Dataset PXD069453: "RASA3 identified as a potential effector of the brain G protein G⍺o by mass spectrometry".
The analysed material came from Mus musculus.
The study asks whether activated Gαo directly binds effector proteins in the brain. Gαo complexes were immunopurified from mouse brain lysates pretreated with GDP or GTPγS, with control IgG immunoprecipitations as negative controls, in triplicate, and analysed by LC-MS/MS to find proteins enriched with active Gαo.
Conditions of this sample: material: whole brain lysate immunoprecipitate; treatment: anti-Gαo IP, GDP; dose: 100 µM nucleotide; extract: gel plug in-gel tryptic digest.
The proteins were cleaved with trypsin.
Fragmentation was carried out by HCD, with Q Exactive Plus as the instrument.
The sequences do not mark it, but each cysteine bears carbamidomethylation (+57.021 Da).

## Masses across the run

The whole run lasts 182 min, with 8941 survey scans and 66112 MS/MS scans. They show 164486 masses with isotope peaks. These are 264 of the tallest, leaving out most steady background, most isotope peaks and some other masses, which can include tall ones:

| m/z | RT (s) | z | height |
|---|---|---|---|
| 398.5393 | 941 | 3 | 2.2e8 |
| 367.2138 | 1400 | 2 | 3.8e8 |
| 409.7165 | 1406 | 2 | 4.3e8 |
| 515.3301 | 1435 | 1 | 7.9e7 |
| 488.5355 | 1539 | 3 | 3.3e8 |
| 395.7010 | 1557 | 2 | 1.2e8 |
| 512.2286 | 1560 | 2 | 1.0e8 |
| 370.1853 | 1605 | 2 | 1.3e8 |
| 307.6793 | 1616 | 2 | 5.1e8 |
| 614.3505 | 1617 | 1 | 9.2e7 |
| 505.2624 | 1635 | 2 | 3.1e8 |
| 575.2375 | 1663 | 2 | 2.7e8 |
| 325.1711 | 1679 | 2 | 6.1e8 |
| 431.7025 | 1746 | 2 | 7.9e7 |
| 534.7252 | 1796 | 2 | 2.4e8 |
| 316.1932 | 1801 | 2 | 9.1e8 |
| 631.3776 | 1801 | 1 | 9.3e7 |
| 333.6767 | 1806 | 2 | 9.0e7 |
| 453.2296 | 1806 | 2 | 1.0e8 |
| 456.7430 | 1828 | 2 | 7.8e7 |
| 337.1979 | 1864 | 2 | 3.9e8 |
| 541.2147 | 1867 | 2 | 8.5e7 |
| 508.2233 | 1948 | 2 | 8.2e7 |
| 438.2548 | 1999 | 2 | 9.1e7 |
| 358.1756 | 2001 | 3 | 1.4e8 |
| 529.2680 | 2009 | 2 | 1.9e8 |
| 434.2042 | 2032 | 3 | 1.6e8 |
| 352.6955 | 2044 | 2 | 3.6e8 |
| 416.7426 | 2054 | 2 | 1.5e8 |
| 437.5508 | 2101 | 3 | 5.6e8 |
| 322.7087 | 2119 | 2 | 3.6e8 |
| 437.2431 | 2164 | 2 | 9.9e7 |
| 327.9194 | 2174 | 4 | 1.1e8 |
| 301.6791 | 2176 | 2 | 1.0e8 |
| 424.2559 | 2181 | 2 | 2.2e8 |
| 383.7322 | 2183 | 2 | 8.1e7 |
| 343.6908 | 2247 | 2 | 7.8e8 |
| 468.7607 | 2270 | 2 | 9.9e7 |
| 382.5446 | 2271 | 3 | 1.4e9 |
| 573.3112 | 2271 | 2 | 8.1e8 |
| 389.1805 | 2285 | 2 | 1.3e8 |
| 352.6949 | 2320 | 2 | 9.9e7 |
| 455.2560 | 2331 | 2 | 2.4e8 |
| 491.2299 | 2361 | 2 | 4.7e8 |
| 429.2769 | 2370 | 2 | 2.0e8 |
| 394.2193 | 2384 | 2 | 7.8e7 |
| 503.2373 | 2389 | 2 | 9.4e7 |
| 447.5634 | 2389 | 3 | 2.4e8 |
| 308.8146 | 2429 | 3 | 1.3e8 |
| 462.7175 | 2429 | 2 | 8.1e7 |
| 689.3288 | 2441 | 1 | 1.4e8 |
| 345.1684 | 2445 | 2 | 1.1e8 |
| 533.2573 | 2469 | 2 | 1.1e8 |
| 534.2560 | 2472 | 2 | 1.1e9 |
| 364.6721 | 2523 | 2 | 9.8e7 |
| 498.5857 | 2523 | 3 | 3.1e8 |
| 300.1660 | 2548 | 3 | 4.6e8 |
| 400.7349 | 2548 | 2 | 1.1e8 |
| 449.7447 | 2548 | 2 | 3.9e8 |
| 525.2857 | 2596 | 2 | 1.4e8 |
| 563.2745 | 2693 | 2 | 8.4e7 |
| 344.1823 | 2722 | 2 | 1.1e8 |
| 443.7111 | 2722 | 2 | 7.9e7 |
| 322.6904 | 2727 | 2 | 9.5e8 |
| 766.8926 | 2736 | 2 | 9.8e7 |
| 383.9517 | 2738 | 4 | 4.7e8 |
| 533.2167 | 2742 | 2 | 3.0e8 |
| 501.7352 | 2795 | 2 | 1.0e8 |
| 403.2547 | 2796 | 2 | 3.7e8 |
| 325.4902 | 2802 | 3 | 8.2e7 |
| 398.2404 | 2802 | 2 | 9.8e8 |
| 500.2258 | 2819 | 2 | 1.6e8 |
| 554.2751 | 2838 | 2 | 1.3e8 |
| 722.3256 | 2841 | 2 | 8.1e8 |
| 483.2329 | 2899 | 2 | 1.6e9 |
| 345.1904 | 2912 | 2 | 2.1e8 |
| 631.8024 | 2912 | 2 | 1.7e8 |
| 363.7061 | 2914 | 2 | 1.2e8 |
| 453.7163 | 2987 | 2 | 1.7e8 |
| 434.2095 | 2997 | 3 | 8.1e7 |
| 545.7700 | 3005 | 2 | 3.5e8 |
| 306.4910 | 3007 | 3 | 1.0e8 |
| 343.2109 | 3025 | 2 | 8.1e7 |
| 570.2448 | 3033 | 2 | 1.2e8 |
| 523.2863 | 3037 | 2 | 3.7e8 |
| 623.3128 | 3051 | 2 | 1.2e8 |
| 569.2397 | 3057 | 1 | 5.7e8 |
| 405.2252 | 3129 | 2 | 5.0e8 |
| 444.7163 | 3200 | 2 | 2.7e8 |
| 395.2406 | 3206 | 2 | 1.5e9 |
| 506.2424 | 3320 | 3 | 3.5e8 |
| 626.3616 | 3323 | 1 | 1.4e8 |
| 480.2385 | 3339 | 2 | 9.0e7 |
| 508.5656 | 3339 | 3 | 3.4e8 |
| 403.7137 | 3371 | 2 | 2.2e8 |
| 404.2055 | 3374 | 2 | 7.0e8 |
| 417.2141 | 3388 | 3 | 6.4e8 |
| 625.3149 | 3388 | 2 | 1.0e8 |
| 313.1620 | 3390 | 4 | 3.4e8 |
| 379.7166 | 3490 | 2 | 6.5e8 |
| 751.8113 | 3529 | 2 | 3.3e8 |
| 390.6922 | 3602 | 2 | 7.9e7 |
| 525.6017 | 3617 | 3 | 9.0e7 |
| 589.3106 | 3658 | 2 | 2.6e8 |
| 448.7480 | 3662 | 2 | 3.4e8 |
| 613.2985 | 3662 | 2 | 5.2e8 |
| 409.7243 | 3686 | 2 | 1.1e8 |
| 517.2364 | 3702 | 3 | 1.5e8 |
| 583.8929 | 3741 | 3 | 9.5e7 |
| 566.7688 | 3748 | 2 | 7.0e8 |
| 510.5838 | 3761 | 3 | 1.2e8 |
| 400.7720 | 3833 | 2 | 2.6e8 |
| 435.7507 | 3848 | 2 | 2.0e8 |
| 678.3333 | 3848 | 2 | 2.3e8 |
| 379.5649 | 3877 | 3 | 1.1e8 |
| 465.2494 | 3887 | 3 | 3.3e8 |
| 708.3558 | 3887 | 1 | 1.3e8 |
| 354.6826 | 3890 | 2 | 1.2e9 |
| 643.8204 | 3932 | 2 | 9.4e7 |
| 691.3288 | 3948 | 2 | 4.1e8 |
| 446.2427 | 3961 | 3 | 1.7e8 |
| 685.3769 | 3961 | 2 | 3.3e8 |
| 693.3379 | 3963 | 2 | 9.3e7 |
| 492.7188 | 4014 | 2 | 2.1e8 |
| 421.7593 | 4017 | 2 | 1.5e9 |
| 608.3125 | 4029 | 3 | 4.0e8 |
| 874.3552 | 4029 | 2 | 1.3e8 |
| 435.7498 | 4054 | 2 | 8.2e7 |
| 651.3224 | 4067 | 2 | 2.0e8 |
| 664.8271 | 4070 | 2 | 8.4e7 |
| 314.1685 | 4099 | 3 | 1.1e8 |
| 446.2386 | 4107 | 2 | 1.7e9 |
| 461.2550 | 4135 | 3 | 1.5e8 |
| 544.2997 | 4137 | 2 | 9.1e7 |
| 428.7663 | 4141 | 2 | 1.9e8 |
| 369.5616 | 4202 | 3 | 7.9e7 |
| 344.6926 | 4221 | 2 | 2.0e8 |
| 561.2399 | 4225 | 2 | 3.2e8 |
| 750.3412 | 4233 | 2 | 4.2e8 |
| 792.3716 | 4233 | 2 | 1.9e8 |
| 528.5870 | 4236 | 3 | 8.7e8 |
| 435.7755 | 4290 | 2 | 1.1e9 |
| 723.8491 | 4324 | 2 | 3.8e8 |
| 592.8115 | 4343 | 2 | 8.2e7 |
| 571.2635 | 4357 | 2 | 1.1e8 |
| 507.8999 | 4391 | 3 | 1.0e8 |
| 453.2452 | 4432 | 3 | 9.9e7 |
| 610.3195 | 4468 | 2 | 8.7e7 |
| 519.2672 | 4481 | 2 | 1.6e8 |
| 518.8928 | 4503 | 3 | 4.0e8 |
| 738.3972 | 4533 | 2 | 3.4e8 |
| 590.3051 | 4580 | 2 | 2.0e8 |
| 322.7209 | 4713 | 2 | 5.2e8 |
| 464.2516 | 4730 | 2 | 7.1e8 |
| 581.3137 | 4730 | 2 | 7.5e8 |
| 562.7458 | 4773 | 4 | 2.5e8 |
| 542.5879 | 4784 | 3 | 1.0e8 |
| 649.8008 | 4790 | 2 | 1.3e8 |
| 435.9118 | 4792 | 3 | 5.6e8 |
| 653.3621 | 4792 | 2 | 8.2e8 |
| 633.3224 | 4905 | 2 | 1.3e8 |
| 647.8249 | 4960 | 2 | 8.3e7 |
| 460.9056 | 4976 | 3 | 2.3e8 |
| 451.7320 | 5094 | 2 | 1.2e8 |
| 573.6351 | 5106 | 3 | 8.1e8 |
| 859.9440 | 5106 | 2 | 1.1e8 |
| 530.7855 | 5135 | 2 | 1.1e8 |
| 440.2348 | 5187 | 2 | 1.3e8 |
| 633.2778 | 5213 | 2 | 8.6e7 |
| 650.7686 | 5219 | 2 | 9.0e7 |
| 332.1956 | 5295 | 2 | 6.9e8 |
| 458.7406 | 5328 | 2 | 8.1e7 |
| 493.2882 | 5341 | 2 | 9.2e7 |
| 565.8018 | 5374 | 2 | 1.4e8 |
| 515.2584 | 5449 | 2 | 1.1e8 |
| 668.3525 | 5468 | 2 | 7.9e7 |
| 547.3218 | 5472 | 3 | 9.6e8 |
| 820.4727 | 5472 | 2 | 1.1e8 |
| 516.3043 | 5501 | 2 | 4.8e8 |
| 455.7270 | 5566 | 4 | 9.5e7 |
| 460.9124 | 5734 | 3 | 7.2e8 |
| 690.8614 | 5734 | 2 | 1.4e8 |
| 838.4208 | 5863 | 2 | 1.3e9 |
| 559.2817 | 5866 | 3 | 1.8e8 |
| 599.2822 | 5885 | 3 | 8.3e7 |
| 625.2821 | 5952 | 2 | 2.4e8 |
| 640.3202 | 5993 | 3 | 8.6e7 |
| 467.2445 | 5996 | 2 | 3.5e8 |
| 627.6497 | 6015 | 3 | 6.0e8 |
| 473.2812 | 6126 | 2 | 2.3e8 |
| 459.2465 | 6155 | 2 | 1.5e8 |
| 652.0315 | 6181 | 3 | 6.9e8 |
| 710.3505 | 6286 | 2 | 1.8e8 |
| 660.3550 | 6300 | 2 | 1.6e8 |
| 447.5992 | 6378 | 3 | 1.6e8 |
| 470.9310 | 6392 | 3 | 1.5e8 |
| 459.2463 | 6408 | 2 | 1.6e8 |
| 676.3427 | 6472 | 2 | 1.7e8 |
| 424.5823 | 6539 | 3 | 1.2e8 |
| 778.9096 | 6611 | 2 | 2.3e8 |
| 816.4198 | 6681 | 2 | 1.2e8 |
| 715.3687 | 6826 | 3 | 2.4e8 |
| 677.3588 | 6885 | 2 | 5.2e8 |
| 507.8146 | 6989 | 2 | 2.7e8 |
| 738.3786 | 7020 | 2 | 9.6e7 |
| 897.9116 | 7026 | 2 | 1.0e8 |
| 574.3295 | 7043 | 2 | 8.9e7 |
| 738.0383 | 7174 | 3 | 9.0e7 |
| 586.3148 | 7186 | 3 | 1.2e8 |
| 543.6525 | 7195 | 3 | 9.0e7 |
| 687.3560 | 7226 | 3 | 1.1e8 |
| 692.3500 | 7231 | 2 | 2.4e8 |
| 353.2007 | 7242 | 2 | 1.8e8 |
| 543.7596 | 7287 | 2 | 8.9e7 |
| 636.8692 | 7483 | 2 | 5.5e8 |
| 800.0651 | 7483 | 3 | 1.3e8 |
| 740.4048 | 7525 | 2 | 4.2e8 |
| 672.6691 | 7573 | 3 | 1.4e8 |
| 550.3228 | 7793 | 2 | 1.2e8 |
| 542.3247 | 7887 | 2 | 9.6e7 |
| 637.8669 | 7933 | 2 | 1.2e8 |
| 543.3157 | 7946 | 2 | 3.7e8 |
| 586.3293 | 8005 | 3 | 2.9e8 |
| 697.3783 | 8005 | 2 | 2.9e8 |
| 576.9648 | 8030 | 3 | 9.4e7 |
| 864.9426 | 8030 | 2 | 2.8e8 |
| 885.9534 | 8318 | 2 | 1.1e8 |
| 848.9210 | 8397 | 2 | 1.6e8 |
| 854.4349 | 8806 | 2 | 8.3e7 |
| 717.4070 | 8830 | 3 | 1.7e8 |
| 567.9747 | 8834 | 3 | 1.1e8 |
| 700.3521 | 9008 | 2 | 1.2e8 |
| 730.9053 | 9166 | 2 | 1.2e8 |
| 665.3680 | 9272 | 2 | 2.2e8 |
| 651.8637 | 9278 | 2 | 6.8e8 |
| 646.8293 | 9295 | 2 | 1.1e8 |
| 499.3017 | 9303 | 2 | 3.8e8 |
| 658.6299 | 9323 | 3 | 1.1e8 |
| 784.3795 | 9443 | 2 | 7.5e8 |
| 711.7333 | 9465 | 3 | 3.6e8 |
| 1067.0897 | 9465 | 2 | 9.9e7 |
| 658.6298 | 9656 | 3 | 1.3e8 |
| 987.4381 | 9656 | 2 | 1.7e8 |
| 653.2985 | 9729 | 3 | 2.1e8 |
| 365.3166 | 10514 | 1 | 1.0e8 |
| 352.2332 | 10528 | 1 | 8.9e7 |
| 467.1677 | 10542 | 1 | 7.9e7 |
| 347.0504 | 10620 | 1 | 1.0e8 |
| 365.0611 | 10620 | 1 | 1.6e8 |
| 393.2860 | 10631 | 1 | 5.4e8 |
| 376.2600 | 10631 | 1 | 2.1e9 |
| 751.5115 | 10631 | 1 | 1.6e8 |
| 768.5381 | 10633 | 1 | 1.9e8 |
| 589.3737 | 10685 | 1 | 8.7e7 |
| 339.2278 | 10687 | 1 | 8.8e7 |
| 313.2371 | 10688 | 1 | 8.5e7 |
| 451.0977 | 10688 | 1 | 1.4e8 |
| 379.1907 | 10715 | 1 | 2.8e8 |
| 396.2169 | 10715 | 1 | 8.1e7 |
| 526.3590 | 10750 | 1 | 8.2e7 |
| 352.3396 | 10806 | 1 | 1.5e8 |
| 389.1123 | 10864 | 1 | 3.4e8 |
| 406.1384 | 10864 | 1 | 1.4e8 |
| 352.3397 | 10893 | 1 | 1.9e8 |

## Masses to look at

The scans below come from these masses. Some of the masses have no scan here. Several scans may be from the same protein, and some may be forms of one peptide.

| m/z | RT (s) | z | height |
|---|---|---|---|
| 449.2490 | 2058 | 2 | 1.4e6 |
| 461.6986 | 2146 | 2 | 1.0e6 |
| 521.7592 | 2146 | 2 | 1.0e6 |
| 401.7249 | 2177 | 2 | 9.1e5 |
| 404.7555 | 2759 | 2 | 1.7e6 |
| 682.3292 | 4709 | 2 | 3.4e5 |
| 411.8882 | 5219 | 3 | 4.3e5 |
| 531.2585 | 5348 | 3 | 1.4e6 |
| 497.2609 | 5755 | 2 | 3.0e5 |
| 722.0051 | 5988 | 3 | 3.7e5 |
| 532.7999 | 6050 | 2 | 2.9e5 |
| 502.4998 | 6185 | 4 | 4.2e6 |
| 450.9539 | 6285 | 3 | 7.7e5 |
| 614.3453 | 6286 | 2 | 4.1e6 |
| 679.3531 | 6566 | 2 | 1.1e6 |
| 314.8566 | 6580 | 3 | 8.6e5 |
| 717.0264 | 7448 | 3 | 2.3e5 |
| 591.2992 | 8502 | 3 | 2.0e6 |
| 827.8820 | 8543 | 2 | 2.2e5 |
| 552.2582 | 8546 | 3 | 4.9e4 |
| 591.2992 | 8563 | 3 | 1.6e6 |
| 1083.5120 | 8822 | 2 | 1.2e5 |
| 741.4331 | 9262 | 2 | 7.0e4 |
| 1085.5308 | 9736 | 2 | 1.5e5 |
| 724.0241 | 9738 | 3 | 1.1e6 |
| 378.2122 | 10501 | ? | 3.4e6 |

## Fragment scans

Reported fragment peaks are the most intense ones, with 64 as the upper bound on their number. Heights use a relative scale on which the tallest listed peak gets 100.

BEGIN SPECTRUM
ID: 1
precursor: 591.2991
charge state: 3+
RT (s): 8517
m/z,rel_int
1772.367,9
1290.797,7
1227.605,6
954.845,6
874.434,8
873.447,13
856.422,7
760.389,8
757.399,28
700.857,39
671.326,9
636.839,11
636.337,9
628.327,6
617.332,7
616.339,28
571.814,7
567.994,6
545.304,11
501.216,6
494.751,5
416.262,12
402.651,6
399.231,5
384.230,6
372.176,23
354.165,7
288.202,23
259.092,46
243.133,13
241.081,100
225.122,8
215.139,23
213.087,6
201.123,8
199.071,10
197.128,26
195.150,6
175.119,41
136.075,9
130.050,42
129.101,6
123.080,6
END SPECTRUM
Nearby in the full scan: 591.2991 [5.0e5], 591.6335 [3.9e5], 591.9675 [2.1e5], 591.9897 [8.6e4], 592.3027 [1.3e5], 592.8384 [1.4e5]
Peak labels:
- 175.119: y1
- 201.123: internal LS
- 215.139: internal LE-CO
- 225.122: internal LE-H2O
- 241.081: b2-H2O
- 243.133: internal LE
- 259.092: b2
- 354.165: b3-H2O
- 372.176: b3
- 501.216: b4
- 571.814: y11++
- 636.337: y12++
- 636.839: y12++ isotope
- 700.857: y13++
- 757.399: y14++
Best candidate: (ac)-TDLEELSLGPRDAGTR
Conf.: very low, 35%
Next best: something unlisted, moderate, 65%
From: Arfaptin-2 (Arfip2, Q8K221), if the peptide is right

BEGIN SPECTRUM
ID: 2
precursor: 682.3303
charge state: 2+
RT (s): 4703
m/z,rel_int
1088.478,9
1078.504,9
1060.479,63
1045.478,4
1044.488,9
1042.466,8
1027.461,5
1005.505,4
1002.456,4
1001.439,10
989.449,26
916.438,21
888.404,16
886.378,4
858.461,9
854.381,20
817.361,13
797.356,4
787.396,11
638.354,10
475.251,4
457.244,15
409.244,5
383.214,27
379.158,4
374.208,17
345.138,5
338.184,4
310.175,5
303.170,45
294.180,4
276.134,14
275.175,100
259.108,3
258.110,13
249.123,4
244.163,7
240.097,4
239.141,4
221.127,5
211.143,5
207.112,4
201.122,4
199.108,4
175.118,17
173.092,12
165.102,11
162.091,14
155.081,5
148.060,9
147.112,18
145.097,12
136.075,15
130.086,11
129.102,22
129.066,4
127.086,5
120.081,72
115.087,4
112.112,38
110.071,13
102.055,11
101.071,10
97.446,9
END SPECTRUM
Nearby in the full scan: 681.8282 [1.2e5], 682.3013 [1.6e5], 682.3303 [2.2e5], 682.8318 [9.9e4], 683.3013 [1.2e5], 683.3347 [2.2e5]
Peak labels:
- 101.071: Imm-Q
- 102.055: Imm-E
- 120.081: Imm-F
- 129.102: y1-H2O
- 130.086: y1-NH3
- 136.075: Imm-Y
- 145.097: a2
- 147.112: y1
- 155.081: b2-H2O
- 173.092: b2
- 310.175: y2
- 345.138: internal QES
- 379.158: internal SYQ
- 409.244: y3
- 787.396: y6
- 916.438: y7
- 1027.461: y8-NH3
- 1044.488: y8
Best candidate: ATFQESYQVYK
Conf.: very high, 99%
From: Arginyl-tRNA--protein transferase 1 (Ate1, Q9Z2A5)

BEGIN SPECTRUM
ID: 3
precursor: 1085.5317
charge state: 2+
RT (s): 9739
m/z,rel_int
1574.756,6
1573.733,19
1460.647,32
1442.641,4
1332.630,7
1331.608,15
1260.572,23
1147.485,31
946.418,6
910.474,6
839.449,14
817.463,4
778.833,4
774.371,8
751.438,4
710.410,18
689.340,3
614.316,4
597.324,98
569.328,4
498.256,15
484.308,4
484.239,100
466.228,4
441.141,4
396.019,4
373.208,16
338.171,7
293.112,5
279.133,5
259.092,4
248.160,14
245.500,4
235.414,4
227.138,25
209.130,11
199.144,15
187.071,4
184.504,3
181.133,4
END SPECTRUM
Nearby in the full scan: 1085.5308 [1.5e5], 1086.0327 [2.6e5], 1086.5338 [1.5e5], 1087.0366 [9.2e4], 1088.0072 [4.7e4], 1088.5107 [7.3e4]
Peak labels:
- 199.144: a2
- 209.130: b2-H2O
- 227.138: b2
- 248.160: y2
- 338.171: b3-H2O
- 466.228: b4-H2O
- 484.239: b4
- 498.256: y4
- 569.328: a5
- 597.324: b5
- 710.410: b6
- 774.371: y6
- 839.449: b7
- 946.418: y8
- 1147.485: y10
- 1260.572: y11
- 1331.608: y12
- 1442.641: y13-H2O
- 1460.647: y13
- 1573.733: y14
Best candidate: (+26)-VTEQLIEAISNGDFESYTK
Conf.: high, 90%
From: Calcium/calmodulin-dependent protein kinase type II subunit alpha (Camk2a, P11798)

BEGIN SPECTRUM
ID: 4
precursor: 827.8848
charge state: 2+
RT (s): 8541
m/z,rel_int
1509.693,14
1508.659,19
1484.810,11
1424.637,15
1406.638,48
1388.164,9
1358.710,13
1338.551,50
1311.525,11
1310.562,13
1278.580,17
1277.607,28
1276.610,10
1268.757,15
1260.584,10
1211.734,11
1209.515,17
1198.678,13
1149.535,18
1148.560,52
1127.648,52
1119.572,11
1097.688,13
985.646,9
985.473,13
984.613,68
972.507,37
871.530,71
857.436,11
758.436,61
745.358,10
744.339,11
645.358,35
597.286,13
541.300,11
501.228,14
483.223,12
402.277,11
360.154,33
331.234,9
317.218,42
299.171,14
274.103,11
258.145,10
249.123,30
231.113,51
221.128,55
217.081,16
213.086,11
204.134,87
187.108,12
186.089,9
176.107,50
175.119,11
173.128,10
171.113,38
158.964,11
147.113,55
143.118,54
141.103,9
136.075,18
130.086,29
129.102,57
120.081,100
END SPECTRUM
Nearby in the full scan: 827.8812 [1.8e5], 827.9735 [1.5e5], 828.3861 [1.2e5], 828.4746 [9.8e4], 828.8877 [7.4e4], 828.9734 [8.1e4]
Peak labels:
- 120.081: Imm-F
- 129.102: y1-H2O
- 130.086: y1-NH3
- 136.075: Imm-Y
- 143.118: internal LG-CO
- 147.113: y1
- 171.113: internal LG
- 187.108: y2-NH3
- 204.134: y2
- 221.128: a2
- 231.113: b2-H2O
- 249.123: b2
- 317.218: y3
- 360.154: b3-H2O
- 597.286: y5
- 857.436: y7
- 1148.560: y9
- 1209.515: b9
- 1260.584: y10-NH3
- 1277.607: y10
- 1310.562: a10
- 1338.551: b10
- 1406.638: y11
- 1508.659: b12
Best candidate: FTEEYQLFEELGK + a sodium ion in place of a proton (+21.982 Da) (site open)
Conf.: high, 90%
From: Calcium/calmodulin-dependent protein kinase type II subunit alpha (Camk2a, P11798)

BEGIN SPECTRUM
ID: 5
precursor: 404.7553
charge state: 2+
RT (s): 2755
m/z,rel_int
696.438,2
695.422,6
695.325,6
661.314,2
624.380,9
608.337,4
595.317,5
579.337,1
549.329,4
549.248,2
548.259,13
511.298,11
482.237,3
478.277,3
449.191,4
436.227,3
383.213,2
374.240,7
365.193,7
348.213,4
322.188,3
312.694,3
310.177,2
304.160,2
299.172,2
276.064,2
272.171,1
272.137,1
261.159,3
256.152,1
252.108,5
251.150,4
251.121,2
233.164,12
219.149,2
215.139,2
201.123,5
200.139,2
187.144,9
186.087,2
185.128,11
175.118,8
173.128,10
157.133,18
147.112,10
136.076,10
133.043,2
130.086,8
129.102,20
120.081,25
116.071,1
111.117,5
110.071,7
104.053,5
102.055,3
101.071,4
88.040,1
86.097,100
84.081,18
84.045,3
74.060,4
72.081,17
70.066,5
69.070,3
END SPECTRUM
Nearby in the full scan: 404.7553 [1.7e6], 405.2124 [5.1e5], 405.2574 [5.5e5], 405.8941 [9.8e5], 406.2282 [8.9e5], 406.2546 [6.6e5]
Peak labels:
- 84.081: Imm-K-NH3
- 86.097: Imm-L/I
- 110.071: Imm-H
- 129.102: y1-H2O
- 130.086: y1-NH3
- 147.112: y1
- 157.133: a2
- 185.128: b2
- 251.150: internal LH
- 252.108: internal HN
- 256.152: y4++
- 312.694: y5++
- 322.188: internal ALH
- 348.213: y6++
- 365.193: internal LHN
- 374.240: y3
- 436.227: internal ALHN
- 478.277: internal LHNI
- 511.298: y4
- 624.380: y5
- 695.422: y6
Best candidate: LALHNIK
Conf.: high, 95%
From: DmX-like protein 2 (Dmxl2, Q8BPN8)

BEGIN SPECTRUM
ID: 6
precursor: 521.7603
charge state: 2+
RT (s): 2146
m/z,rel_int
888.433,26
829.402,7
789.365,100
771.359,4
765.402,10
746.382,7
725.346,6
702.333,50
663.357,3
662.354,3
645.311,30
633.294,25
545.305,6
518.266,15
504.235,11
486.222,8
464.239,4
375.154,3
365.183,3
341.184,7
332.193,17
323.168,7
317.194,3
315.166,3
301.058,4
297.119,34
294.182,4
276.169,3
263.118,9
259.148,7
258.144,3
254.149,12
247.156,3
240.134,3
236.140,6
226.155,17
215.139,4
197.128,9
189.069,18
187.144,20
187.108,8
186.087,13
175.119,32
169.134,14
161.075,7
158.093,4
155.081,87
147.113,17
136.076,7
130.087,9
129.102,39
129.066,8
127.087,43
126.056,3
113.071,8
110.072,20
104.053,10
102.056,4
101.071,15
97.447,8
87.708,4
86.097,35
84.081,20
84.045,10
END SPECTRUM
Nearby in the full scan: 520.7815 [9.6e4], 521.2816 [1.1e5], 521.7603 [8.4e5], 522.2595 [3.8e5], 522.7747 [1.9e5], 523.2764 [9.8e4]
Peak labels:
- 127.087: a2
- 155.081: b2
- 158.093: y1-NH3
- 169.134: internal PV-CO
- 175.119: y1
- 187.108: internal VS
- 197.128: internal PV
- 226.155: a3
- 236.140: b3-H2O
- 254.149: b3
- 317.194: y3
- 323.168: b4-H2O
- 341.184: b4
- 645.311: y6
- 702.333: y7
- 771.359: y8-H2O
- 789.365: y8
- 888.433: y9
Best candidate: GPVSGPCAAAR
Conf.: very high, 99%
From: Phosphatidylinositol 3,4,5-trisphosphate-dependent Rac exchanger 1 protein (Prex1, Q69ZK0)

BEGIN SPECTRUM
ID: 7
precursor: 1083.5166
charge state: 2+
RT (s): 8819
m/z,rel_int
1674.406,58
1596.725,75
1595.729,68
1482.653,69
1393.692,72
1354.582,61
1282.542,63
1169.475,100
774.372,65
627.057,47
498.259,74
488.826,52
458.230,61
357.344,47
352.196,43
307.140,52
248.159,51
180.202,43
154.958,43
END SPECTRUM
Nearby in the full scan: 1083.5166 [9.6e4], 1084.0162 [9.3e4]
Peak labels:
- 248.159: y2
- 458.230: b4
- 498.259: y4
- 774.372: y6
- 1169.475: y10
- 1282.542: y11
- 1482.653: y13
- 1595.729: y14
- 1596.725: y14 isotope
Best candidate: VTEQLIEAISNGDFESYTK plus a sodium ion in place of a proton (+21.982 Da), site not determined
Conf.: low, 40%
Next best: something unlisted, low, 60%
From: Calcium/calmodulin-dependent protein kinase type II subunit alpha (Camk2a, P11798), if the peptide is right

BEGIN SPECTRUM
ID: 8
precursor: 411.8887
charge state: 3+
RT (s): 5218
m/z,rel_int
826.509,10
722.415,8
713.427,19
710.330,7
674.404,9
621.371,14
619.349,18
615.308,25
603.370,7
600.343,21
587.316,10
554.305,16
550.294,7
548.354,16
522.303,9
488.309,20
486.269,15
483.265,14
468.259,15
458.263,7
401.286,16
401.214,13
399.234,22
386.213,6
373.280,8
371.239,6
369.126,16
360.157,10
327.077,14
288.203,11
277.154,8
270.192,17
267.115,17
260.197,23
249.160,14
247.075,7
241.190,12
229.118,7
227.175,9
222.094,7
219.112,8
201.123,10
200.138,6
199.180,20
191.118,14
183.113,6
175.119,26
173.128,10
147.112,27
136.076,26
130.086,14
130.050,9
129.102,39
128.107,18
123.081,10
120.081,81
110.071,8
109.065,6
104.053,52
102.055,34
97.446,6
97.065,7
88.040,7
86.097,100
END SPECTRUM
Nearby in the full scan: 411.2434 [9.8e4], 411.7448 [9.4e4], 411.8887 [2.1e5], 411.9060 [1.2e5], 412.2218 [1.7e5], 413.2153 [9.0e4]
Peak labels:
- 86.097: Imm-L/I
- 88.040: Imm-D
- 102.055: Imm-E
- 104.053: Imm-M
- 129.102: y1-H2O
- 130.086: y1-NH3
- 147.112: y1
- 191.118: b3-H2O++
- 260.197: y2
- 270.192: b2
- 360.157: internal MDI
- 371.239: a3
- 373.280: y3
- 399.234: b3
- 468.259: b4-H2O
- 486.269: b4
- 488.309: y4
- 587.316: a5
- 615.308: b5
- 619.349: y5
Best candidate: RLESEMDILK
Conf.: very high, 99%
From: RAB11-binding protein RELCH (Relch, Q148V7)

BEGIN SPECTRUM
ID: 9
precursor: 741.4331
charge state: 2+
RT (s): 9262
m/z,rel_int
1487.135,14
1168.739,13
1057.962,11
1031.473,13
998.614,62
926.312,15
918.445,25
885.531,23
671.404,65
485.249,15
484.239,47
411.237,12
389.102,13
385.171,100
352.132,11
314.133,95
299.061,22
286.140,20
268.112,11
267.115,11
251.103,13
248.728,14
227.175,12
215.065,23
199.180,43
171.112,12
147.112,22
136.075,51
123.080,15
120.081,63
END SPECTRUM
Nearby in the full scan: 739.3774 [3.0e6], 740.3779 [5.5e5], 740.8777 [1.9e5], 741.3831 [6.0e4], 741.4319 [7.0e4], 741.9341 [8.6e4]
Peak labels:
- 147.112: y1
- 171.112: internal VA
- 215.065: b2
- 286.140: a3
- 314.133: b3
- 385.171: b4
- 484.239: b5
- 671.404: y7
- 885.531: y9
- 998.614: y10
- 1168.739: y12
Best candidate: (ac)-DGVAVITLPLGGSIK
Conf.: high, 85%
Next best: something unlisted, very low, 15%
From: DmX-like protein 2 (Dmxl2, Q8BPN8)

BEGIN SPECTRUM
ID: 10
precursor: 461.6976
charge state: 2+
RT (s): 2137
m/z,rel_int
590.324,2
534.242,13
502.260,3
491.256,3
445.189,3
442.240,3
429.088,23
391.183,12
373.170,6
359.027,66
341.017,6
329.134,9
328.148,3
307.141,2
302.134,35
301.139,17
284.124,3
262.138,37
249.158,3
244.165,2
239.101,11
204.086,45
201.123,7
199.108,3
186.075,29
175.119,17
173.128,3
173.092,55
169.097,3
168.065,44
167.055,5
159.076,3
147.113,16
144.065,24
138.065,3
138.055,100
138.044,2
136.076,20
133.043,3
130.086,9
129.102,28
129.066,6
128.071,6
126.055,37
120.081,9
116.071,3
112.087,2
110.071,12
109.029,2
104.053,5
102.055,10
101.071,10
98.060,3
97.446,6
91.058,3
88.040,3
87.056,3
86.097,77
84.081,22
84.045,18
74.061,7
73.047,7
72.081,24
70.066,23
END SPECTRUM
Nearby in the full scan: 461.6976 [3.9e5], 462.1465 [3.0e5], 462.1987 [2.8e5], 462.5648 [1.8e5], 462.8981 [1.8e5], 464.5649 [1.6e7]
Peak labels: none made
Best candidate: no confident match

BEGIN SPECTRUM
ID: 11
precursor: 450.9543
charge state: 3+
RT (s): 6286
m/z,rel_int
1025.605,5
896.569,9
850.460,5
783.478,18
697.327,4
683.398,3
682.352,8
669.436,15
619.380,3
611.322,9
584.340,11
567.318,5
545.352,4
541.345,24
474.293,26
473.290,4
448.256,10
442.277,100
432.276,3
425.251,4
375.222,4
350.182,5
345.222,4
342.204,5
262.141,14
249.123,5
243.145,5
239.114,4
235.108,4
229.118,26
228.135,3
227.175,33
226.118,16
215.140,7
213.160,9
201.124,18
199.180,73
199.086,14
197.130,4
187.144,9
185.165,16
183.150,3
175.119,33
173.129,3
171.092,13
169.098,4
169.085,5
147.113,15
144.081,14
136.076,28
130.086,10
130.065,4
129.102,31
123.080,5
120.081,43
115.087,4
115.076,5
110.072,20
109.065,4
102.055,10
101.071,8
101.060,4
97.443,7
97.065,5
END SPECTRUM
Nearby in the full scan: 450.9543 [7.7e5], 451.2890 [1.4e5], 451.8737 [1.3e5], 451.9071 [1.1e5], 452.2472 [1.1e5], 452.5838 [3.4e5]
Peak labels:
- 102.055: Imm-E
- 175.119: y1
- 199.180: a2
- 227.175: b2
- 345.222: y3
- 425.251: y4-NH3
- 442.277: y4
- 541.345: y5
- 619.380: y11++
- 669.436: y6
- 783.478: y7
- 896.569: y8
- 1025.605: y9
Best candidate: LLVELNKVPAVR
Conf.: very high, 99%
From: Phosphatidylinositol 3,4,5-trisphosphate-dependent Rac exchanger 1 protein (Prex1, Q69ZK0)

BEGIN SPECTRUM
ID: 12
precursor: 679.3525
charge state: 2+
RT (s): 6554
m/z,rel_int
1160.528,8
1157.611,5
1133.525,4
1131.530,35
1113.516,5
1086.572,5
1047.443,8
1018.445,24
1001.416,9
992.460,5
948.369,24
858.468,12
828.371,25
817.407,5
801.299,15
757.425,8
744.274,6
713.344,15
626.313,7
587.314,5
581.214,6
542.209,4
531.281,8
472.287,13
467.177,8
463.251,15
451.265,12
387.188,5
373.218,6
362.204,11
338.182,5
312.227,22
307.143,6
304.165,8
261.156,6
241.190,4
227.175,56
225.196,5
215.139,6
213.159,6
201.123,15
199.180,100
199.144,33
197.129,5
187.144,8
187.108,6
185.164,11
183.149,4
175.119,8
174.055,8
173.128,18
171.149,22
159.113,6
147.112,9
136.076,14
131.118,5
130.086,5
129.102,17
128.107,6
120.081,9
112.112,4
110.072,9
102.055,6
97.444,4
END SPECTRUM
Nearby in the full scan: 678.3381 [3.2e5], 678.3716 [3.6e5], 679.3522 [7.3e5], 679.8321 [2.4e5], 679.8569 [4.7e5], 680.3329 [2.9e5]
Peak labels:
- 120.081: Imm-F
- 129.102: y1-H2O
- 130.086: y1-NH3
- 136.076: Imm-Y
- 147.112: y1
- 159.113: a2
- 187.108: b2
- 626.313: y5-NH3
Best candidate: VSVDSNLFVYSK
Conf.: low, 60%
Next best: something unlisted, low, 40%
From: DmX-like protein 2 (Dmxl2, Q8BPN8), if the peptide is right

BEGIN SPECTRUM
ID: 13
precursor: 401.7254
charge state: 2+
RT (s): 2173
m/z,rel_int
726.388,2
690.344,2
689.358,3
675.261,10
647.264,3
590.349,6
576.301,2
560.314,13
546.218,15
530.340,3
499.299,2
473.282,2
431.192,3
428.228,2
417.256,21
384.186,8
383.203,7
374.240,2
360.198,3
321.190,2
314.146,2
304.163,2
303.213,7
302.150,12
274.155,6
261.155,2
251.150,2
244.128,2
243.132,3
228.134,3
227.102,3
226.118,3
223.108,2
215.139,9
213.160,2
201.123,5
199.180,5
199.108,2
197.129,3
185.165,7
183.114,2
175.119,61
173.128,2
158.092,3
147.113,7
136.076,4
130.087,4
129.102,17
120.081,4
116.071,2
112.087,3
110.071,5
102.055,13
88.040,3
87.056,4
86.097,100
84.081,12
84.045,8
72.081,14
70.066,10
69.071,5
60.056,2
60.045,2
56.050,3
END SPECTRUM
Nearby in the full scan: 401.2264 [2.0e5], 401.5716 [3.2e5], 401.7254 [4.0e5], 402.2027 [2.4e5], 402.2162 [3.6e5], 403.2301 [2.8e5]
Peak labels:
- 60.045: Imm-S
- 84.045: Imm-E-H2O
- 86.097: Imm-L/I
- 102.055: Imm-E
- 112.087: Imm-R-NH3
- 158.092: y1-NH3
- 173.128: internal SI-CO
- 175.119: y1
- 183.114: internal SI-H2O
- 201.123: internal SI
- 215.139: a2
- 243.132: b2
- 360.198: y3
- 473.282: y4
- 560.314: y5
- 689.358: y6
Best candidate: LESIGQR
Conf.: high, 95%
From: Phosphatidylinositol 3,4,5-trisphosphate-dependent Rac exchanger 1 protein (Prex1, Q69ZK0)

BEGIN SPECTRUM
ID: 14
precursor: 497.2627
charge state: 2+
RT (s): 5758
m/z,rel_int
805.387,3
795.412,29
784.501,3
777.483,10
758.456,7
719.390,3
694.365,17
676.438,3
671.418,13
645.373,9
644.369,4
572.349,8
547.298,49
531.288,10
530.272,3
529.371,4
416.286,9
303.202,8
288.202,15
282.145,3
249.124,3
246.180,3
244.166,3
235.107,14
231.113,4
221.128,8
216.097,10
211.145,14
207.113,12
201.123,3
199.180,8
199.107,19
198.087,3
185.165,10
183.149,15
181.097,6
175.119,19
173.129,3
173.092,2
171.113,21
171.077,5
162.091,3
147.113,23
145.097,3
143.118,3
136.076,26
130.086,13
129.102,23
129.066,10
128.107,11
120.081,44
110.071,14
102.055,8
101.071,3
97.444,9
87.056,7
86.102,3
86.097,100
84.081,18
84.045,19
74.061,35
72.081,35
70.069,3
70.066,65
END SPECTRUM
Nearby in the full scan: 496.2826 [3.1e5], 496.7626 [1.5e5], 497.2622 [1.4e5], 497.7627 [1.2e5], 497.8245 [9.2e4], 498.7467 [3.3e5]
Peak labels:
- 70.066: Imm-P
- 74.061: a1
- 84.045: Imm-Q-NH3
- 101.071: Imm-Q
- 120.081: Imm-F
- 171.113: a2
- 175.119: y1
- 181.097: b2-H2O
- 199.107: b2
- 282.145: b3-H2O
- 530.272: y4-NH3
- 547.298: y4
- 694.365: y5
- 795.412: y6
Best candidate: TPTFPQFR
Conf.: very high, 98%
From: WD repeat-containing protein 13 (Wdr13, Q91V09)

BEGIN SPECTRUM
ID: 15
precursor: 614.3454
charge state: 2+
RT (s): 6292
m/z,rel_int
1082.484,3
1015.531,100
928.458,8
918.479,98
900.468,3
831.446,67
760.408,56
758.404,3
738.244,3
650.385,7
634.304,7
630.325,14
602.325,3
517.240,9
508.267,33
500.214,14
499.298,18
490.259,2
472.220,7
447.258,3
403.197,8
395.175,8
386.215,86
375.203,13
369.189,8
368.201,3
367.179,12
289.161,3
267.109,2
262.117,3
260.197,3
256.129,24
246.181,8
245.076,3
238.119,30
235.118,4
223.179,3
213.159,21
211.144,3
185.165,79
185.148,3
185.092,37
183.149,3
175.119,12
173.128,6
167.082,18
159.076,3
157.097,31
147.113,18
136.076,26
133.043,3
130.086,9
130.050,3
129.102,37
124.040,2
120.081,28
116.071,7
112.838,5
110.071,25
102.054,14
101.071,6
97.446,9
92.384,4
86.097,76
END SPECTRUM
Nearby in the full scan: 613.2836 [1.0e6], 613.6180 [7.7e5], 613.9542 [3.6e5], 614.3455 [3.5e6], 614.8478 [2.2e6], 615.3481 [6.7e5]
Peak labels:
- 86.097: Imm-L/I
- 120.081: Imm-F
- 157.097: internal PS-CO
- 159.076: internal SA
- 167.082: internal PS-H2O
- 175.119: y1
- 183.149: internal LP-CO
- 185.092: internal PS
- 185.165: a2
- 211.144: internal LP
- 213.159: b2
- 238.119: internal PSA-H2O
- 256.129: internal PSA
- 262.117: internal FN
- 289.161: y2
- 368.201: y3-H2O
- 369.189: y3-NH3
- 375.203: internal FNI
- 386.215: y3
- 403.197: internal PSAF
- 499.298: y4
- 508.267: y9++
- 517.240: internal PSAFN
- 630.325: internal PSAFNI
- 760.408: y6
- 831.446: y7
- 900.468: y8-H2O
- 918.479: y8
- 1015.531: y9
Best candidate: VLPSAFNIPNR
Conf.: very high, 99%
From: DmX-like protein 2 (Dmxl2, Q8BPN8)

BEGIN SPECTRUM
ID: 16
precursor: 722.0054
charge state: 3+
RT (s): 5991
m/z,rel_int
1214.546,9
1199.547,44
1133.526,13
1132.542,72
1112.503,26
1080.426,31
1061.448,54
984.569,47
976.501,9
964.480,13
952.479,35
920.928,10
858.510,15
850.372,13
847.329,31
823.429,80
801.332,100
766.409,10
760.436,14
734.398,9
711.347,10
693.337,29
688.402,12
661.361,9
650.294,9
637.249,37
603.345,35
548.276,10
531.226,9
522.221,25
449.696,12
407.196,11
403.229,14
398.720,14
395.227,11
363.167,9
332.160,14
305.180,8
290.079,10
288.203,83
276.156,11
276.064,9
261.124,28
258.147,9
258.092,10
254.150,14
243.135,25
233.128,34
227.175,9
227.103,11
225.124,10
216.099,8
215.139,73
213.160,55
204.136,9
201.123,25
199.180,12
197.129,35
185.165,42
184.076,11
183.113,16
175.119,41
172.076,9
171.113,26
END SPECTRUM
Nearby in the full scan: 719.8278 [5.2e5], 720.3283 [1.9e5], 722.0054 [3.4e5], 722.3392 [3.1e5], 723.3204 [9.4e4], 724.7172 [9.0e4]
Peak labels: none made
Best candidate: no peptide assigned

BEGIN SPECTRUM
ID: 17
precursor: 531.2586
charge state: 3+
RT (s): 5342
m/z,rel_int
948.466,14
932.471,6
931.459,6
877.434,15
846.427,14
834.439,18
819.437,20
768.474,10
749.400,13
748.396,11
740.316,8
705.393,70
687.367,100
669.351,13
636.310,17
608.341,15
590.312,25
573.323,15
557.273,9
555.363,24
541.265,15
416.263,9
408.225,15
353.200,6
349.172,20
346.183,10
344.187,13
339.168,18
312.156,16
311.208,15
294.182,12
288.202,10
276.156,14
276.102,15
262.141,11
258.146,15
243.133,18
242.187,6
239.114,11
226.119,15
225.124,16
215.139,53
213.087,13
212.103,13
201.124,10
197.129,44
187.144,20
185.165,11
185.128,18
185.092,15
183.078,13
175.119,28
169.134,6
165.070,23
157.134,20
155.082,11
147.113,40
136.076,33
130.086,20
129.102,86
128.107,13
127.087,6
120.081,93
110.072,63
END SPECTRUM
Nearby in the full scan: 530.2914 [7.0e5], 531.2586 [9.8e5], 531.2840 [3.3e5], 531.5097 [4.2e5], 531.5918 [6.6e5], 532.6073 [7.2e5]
Peak labels:
- 110.072: Imm-H
- 120.081: Imm-F
- 129.102: y1-H2O
- 130.086: y1-NH3
- 147.113: y1
- 212.103: b2-CH4SO
- 226.119: internal PGA
- 258.146: y5-H2O++
- 262.141: y2
- 276.102: b2
- 344.187: y7++
- 349.172: y3
- 541.265: internal PGAISD
- 557.273: b5-CH4SO
- 590.312: y6
- 669.351: y7-H2O
- 687.367: y7
- 740.316: b6-H2O
- 834.439: y8
Best candidate: M(ox)QIMTHFPGAISDK
Conf.: high, 95%
From: D-beta-hydroxybutyrate dehydrogenase, mitochondrial (Bdh1, Q80XN0)

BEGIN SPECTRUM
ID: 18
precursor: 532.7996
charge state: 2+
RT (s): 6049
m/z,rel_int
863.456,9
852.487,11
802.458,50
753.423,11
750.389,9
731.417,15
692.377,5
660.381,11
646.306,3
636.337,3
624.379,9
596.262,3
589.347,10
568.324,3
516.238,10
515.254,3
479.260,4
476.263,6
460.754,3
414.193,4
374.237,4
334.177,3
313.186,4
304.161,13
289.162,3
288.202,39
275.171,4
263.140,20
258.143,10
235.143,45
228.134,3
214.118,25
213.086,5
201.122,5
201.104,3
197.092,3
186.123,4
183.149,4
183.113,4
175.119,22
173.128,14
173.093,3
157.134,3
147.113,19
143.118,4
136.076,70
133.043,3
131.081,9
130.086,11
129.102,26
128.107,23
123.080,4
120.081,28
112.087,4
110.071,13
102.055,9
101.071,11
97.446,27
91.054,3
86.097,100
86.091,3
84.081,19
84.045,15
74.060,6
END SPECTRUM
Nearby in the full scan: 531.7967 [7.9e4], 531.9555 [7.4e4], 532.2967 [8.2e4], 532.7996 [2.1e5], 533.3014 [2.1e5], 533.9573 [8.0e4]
Peak labels:
- 86.097: Imm-L/I
- 112.087: Imm-R-NH3
- 136.076: Imm-Y
- 175.119: y1
- 214.118: internal AAA
- 235.143: a2
- 263.140: b2
- 313.186: internal VAAA
- 334.177: b3
- 476.263: y4
- 589.347: y5
- 660.381: b7
- 731.417: y7
- 802.458: y8
Best candidate: YVAAALAVMR
Conf.: very high, 99%
From: Rho guanine nucleotide exchange factor 9 (Arhgef9, Q3UTH8)

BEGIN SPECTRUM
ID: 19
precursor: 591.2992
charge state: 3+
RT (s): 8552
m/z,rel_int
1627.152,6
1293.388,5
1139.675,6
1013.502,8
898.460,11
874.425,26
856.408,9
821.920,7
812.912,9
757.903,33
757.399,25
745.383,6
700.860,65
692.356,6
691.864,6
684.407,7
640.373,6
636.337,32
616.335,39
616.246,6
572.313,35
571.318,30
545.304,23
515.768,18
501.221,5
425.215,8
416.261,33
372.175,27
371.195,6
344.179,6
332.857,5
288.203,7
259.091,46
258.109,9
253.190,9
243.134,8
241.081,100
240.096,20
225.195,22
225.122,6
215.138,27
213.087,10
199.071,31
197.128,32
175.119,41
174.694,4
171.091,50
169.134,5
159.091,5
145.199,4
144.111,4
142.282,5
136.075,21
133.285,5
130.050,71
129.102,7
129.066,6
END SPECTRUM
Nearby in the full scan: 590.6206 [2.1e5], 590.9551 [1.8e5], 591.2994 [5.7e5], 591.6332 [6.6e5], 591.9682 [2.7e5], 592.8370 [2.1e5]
Peak labels:
- 175.119: y1
- 241.081: b2-H2O
- 259.091: b2
- 344.179: a3
- 372.175: b3
- 501.221: b4
- 636.337: y12++
- 700.860: y13++
- 757.399: y14++
- 757.903: y14++ isotope
Best candidate: (ac)-TDLEELSLGPRDAGTR
Conf.: low, 40%
Next best: something unlisted, low, 60%
From: Arfaptin-2 (Arfip2, Q8K221), if the peptide is right

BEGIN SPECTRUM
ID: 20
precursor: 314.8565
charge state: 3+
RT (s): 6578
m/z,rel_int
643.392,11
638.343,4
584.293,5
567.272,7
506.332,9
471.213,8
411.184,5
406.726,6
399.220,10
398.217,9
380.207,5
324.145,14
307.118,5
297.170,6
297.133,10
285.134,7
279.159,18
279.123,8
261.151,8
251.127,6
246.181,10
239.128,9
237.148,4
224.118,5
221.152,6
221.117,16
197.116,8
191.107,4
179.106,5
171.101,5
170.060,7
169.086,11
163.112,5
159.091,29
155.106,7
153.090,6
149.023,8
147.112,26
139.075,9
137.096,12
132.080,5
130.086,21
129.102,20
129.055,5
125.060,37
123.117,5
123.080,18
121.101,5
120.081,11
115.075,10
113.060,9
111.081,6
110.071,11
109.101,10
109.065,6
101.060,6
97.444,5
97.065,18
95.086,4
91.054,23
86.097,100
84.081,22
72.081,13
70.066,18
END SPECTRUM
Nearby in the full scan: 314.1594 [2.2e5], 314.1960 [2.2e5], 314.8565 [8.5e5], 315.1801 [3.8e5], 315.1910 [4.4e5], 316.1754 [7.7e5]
Peak labels:
- 72.081: Imm-V
- 84.081: Imm-K-NH3
- 86.097: Imm-L/I
- 110.071: Imm-H
- 120.081: Imm-F
- 129.102: y1-H2O
- 130.086: y1-NH3
- 147.112: y1
- 159.091: Imm-W
- 246.181: y2
- 398.217: internal HFL
- 406.726: y6-NH3++
- 471.213: internal WHF
- 506.332: y4
- 584.293: b4
- 643.392: y5
Best candidate: LWHFLVK
Conf.: very high, 99%
From: DmX-like protein 2 (Dmxl2, Q8BPN8)

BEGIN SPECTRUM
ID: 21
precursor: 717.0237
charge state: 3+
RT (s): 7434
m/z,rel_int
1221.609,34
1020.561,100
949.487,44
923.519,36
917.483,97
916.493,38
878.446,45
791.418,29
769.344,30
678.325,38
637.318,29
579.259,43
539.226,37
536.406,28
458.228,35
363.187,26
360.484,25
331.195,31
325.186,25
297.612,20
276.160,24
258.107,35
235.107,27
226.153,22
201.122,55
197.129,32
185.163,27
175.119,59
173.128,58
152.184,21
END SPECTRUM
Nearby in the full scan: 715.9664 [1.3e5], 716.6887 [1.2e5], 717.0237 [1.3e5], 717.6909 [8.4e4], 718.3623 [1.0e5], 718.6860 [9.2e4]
Peak labels:
- 173.128: a2
- 201.122: b2
- 363.187: y3
- 458.228: b4
- 579.259: y5
- 678.325: y6
- 791.418: y7
- 878.446: y8
- 949.487: y9
Best candidate: TVQEPPGSMSIAASLVSEDTK as its M+2 isotope
Conf.: high, 90%
From: RAB11-binding protein RELCH (Relch, Q148V7)

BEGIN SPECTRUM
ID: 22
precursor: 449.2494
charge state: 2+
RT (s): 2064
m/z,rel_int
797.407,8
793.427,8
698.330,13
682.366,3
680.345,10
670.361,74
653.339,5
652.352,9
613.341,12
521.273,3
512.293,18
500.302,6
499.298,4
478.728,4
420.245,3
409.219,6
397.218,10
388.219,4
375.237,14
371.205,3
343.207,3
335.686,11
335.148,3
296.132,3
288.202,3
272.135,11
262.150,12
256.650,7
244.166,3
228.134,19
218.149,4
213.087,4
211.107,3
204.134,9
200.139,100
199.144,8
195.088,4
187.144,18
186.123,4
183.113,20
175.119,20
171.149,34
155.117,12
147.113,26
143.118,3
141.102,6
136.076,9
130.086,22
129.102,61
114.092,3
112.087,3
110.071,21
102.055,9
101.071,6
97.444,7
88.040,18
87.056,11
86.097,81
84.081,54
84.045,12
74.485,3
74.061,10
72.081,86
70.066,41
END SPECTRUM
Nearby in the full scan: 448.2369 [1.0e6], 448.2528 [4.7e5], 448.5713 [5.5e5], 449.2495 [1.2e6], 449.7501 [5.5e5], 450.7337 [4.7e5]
Peak labels:
- 74.061: Imm-T
- 86.097: Imm-L/I
- 87.056: a1
- 110.071: Imm-H
- 112.087: Imm-R-NH3
- 175.119: y1
- 200.139: a2
- 211.107: b2-NH3
- 228.134: b2
- 256.650: y4++
- 262.150: y2
- 335.686: y6++
- 375.237: y3
- 409.219: internal LGTH
- 512.293: y4
- 613.341: y5
- 652.352: y6-H2O
- 653.339: y6-NH3
- 670.361: y6
Best candidate: NLGTHLSR
Conf.: very high, 99%
From: Arf-GAP with GTPase, ANK repeat and PH domain-containing protein 2 (Agap2, Q3UHD9) (or a close relative)

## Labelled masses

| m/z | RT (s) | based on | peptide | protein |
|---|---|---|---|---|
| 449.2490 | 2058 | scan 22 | NLGTHLSR | Agap2 (or a close relative) |
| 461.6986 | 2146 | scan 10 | unassigned | - |
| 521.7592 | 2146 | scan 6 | GPVSGPCAAAR | Prex1 |
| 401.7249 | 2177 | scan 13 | LESIGQR | Prex1 |
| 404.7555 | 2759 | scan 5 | LALHNIK | Dmxl2 |
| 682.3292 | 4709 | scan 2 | ATFQESYQVYK | Ate1 |
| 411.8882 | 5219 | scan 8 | RLESEMDILK | Relch |
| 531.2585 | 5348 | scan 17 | M(ox)QIMTHFPGAISDK | Bdh1 |
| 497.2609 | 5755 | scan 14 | TPTFPQFR | Wdr13 |
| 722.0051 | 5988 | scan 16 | unassigned | - |
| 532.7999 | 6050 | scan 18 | YVAAALAVMR | Arhgef9 |
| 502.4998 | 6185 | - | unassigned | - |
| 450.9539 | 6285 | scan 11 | LLVELNKVPAVR | Prex1 |
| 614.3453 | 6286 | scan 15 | VLPSAFNIPNR | Dmxl2 |
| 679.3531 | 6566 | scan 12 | VSVDSNLFVYSK (uncertain) | Dmxl2, if the peptide is right |
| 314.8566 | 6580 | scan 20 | LWHFLVK | Dmxl2 |
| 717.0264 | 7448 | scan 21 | TVQEPPGSMSIAASLVSEDTK as its M+2 isotope | Relch |
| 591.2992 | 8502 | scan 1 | (ac)-TDLEELSLGPRDAGTR (only a guess) | Arfip2, if the peptide is right |
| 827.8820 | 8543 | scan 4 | FTEEYQLFEELGK plus a sodium ion in place of a proton (+21.982 Da), site not determined | Camk2a |
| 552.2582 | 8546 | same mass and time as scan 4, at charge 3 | FTEEYQLFEELGK with a sodium ion in place of a proton (+21.982 Da); the site is not settled | Camk2a |
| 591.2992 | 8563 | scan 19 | (ac)-TDLEELSLGPRDAGTR (only a guess) | Arfip2, if the peptide is right |
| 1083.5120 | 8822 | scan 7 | VTEQLIEAISNGDFESYTK with a sodium ion in place of a proton (+21.982 Da) (unlocalised) (only a guess) | Camk2a, if the peptide is right |
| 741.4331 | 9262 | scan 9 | (ac)-DGVAVITLPLGGSIK | Dmxl2 |
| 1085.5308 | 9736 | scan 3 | (+26)-VTEQLIEAISNGDFESYTK | Camk2a |
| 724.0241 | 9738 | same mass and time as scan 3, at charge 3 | (+26)-VTEQLIEAISNGDFESYTK | Camk2a |
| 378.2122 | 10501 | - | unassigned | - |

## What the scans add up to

- Scans 3 and 4: 2 peptides of Calcium/calmodulin-dependent protein kinase type II subunit alpha (Camk2a, P11798). These scans cover residues 9-21 and 353-371 of its 478 residues. Scan 7 may belong here too.
- Scans 5, 9, 15 and 20: 4 peptides of DmX-like protein 2 (Dmxl2, Q8BPN8). These scans cover residues 1210-1224, 2513-2519, 2610-2616 and 3017-3027 of its 3032 residues. Scan 12 may belong here too.
- Scans 6, 11 and 13: 3 peptides of Phosphatidylinositol 3,4,5-trisphosphate-dependent Rac exchanger 1 protein (Prex1, Q69ZK0). These scans cover residues 26-36, 153-164 and 917-923 of its 1650 residues.
- Scans 8 and 21: 2 peptides of RAB11-binding protein RELCH (Relch, Q148V7). These scans cover residues 382-391 and 1171-1191 of its 1216 residues.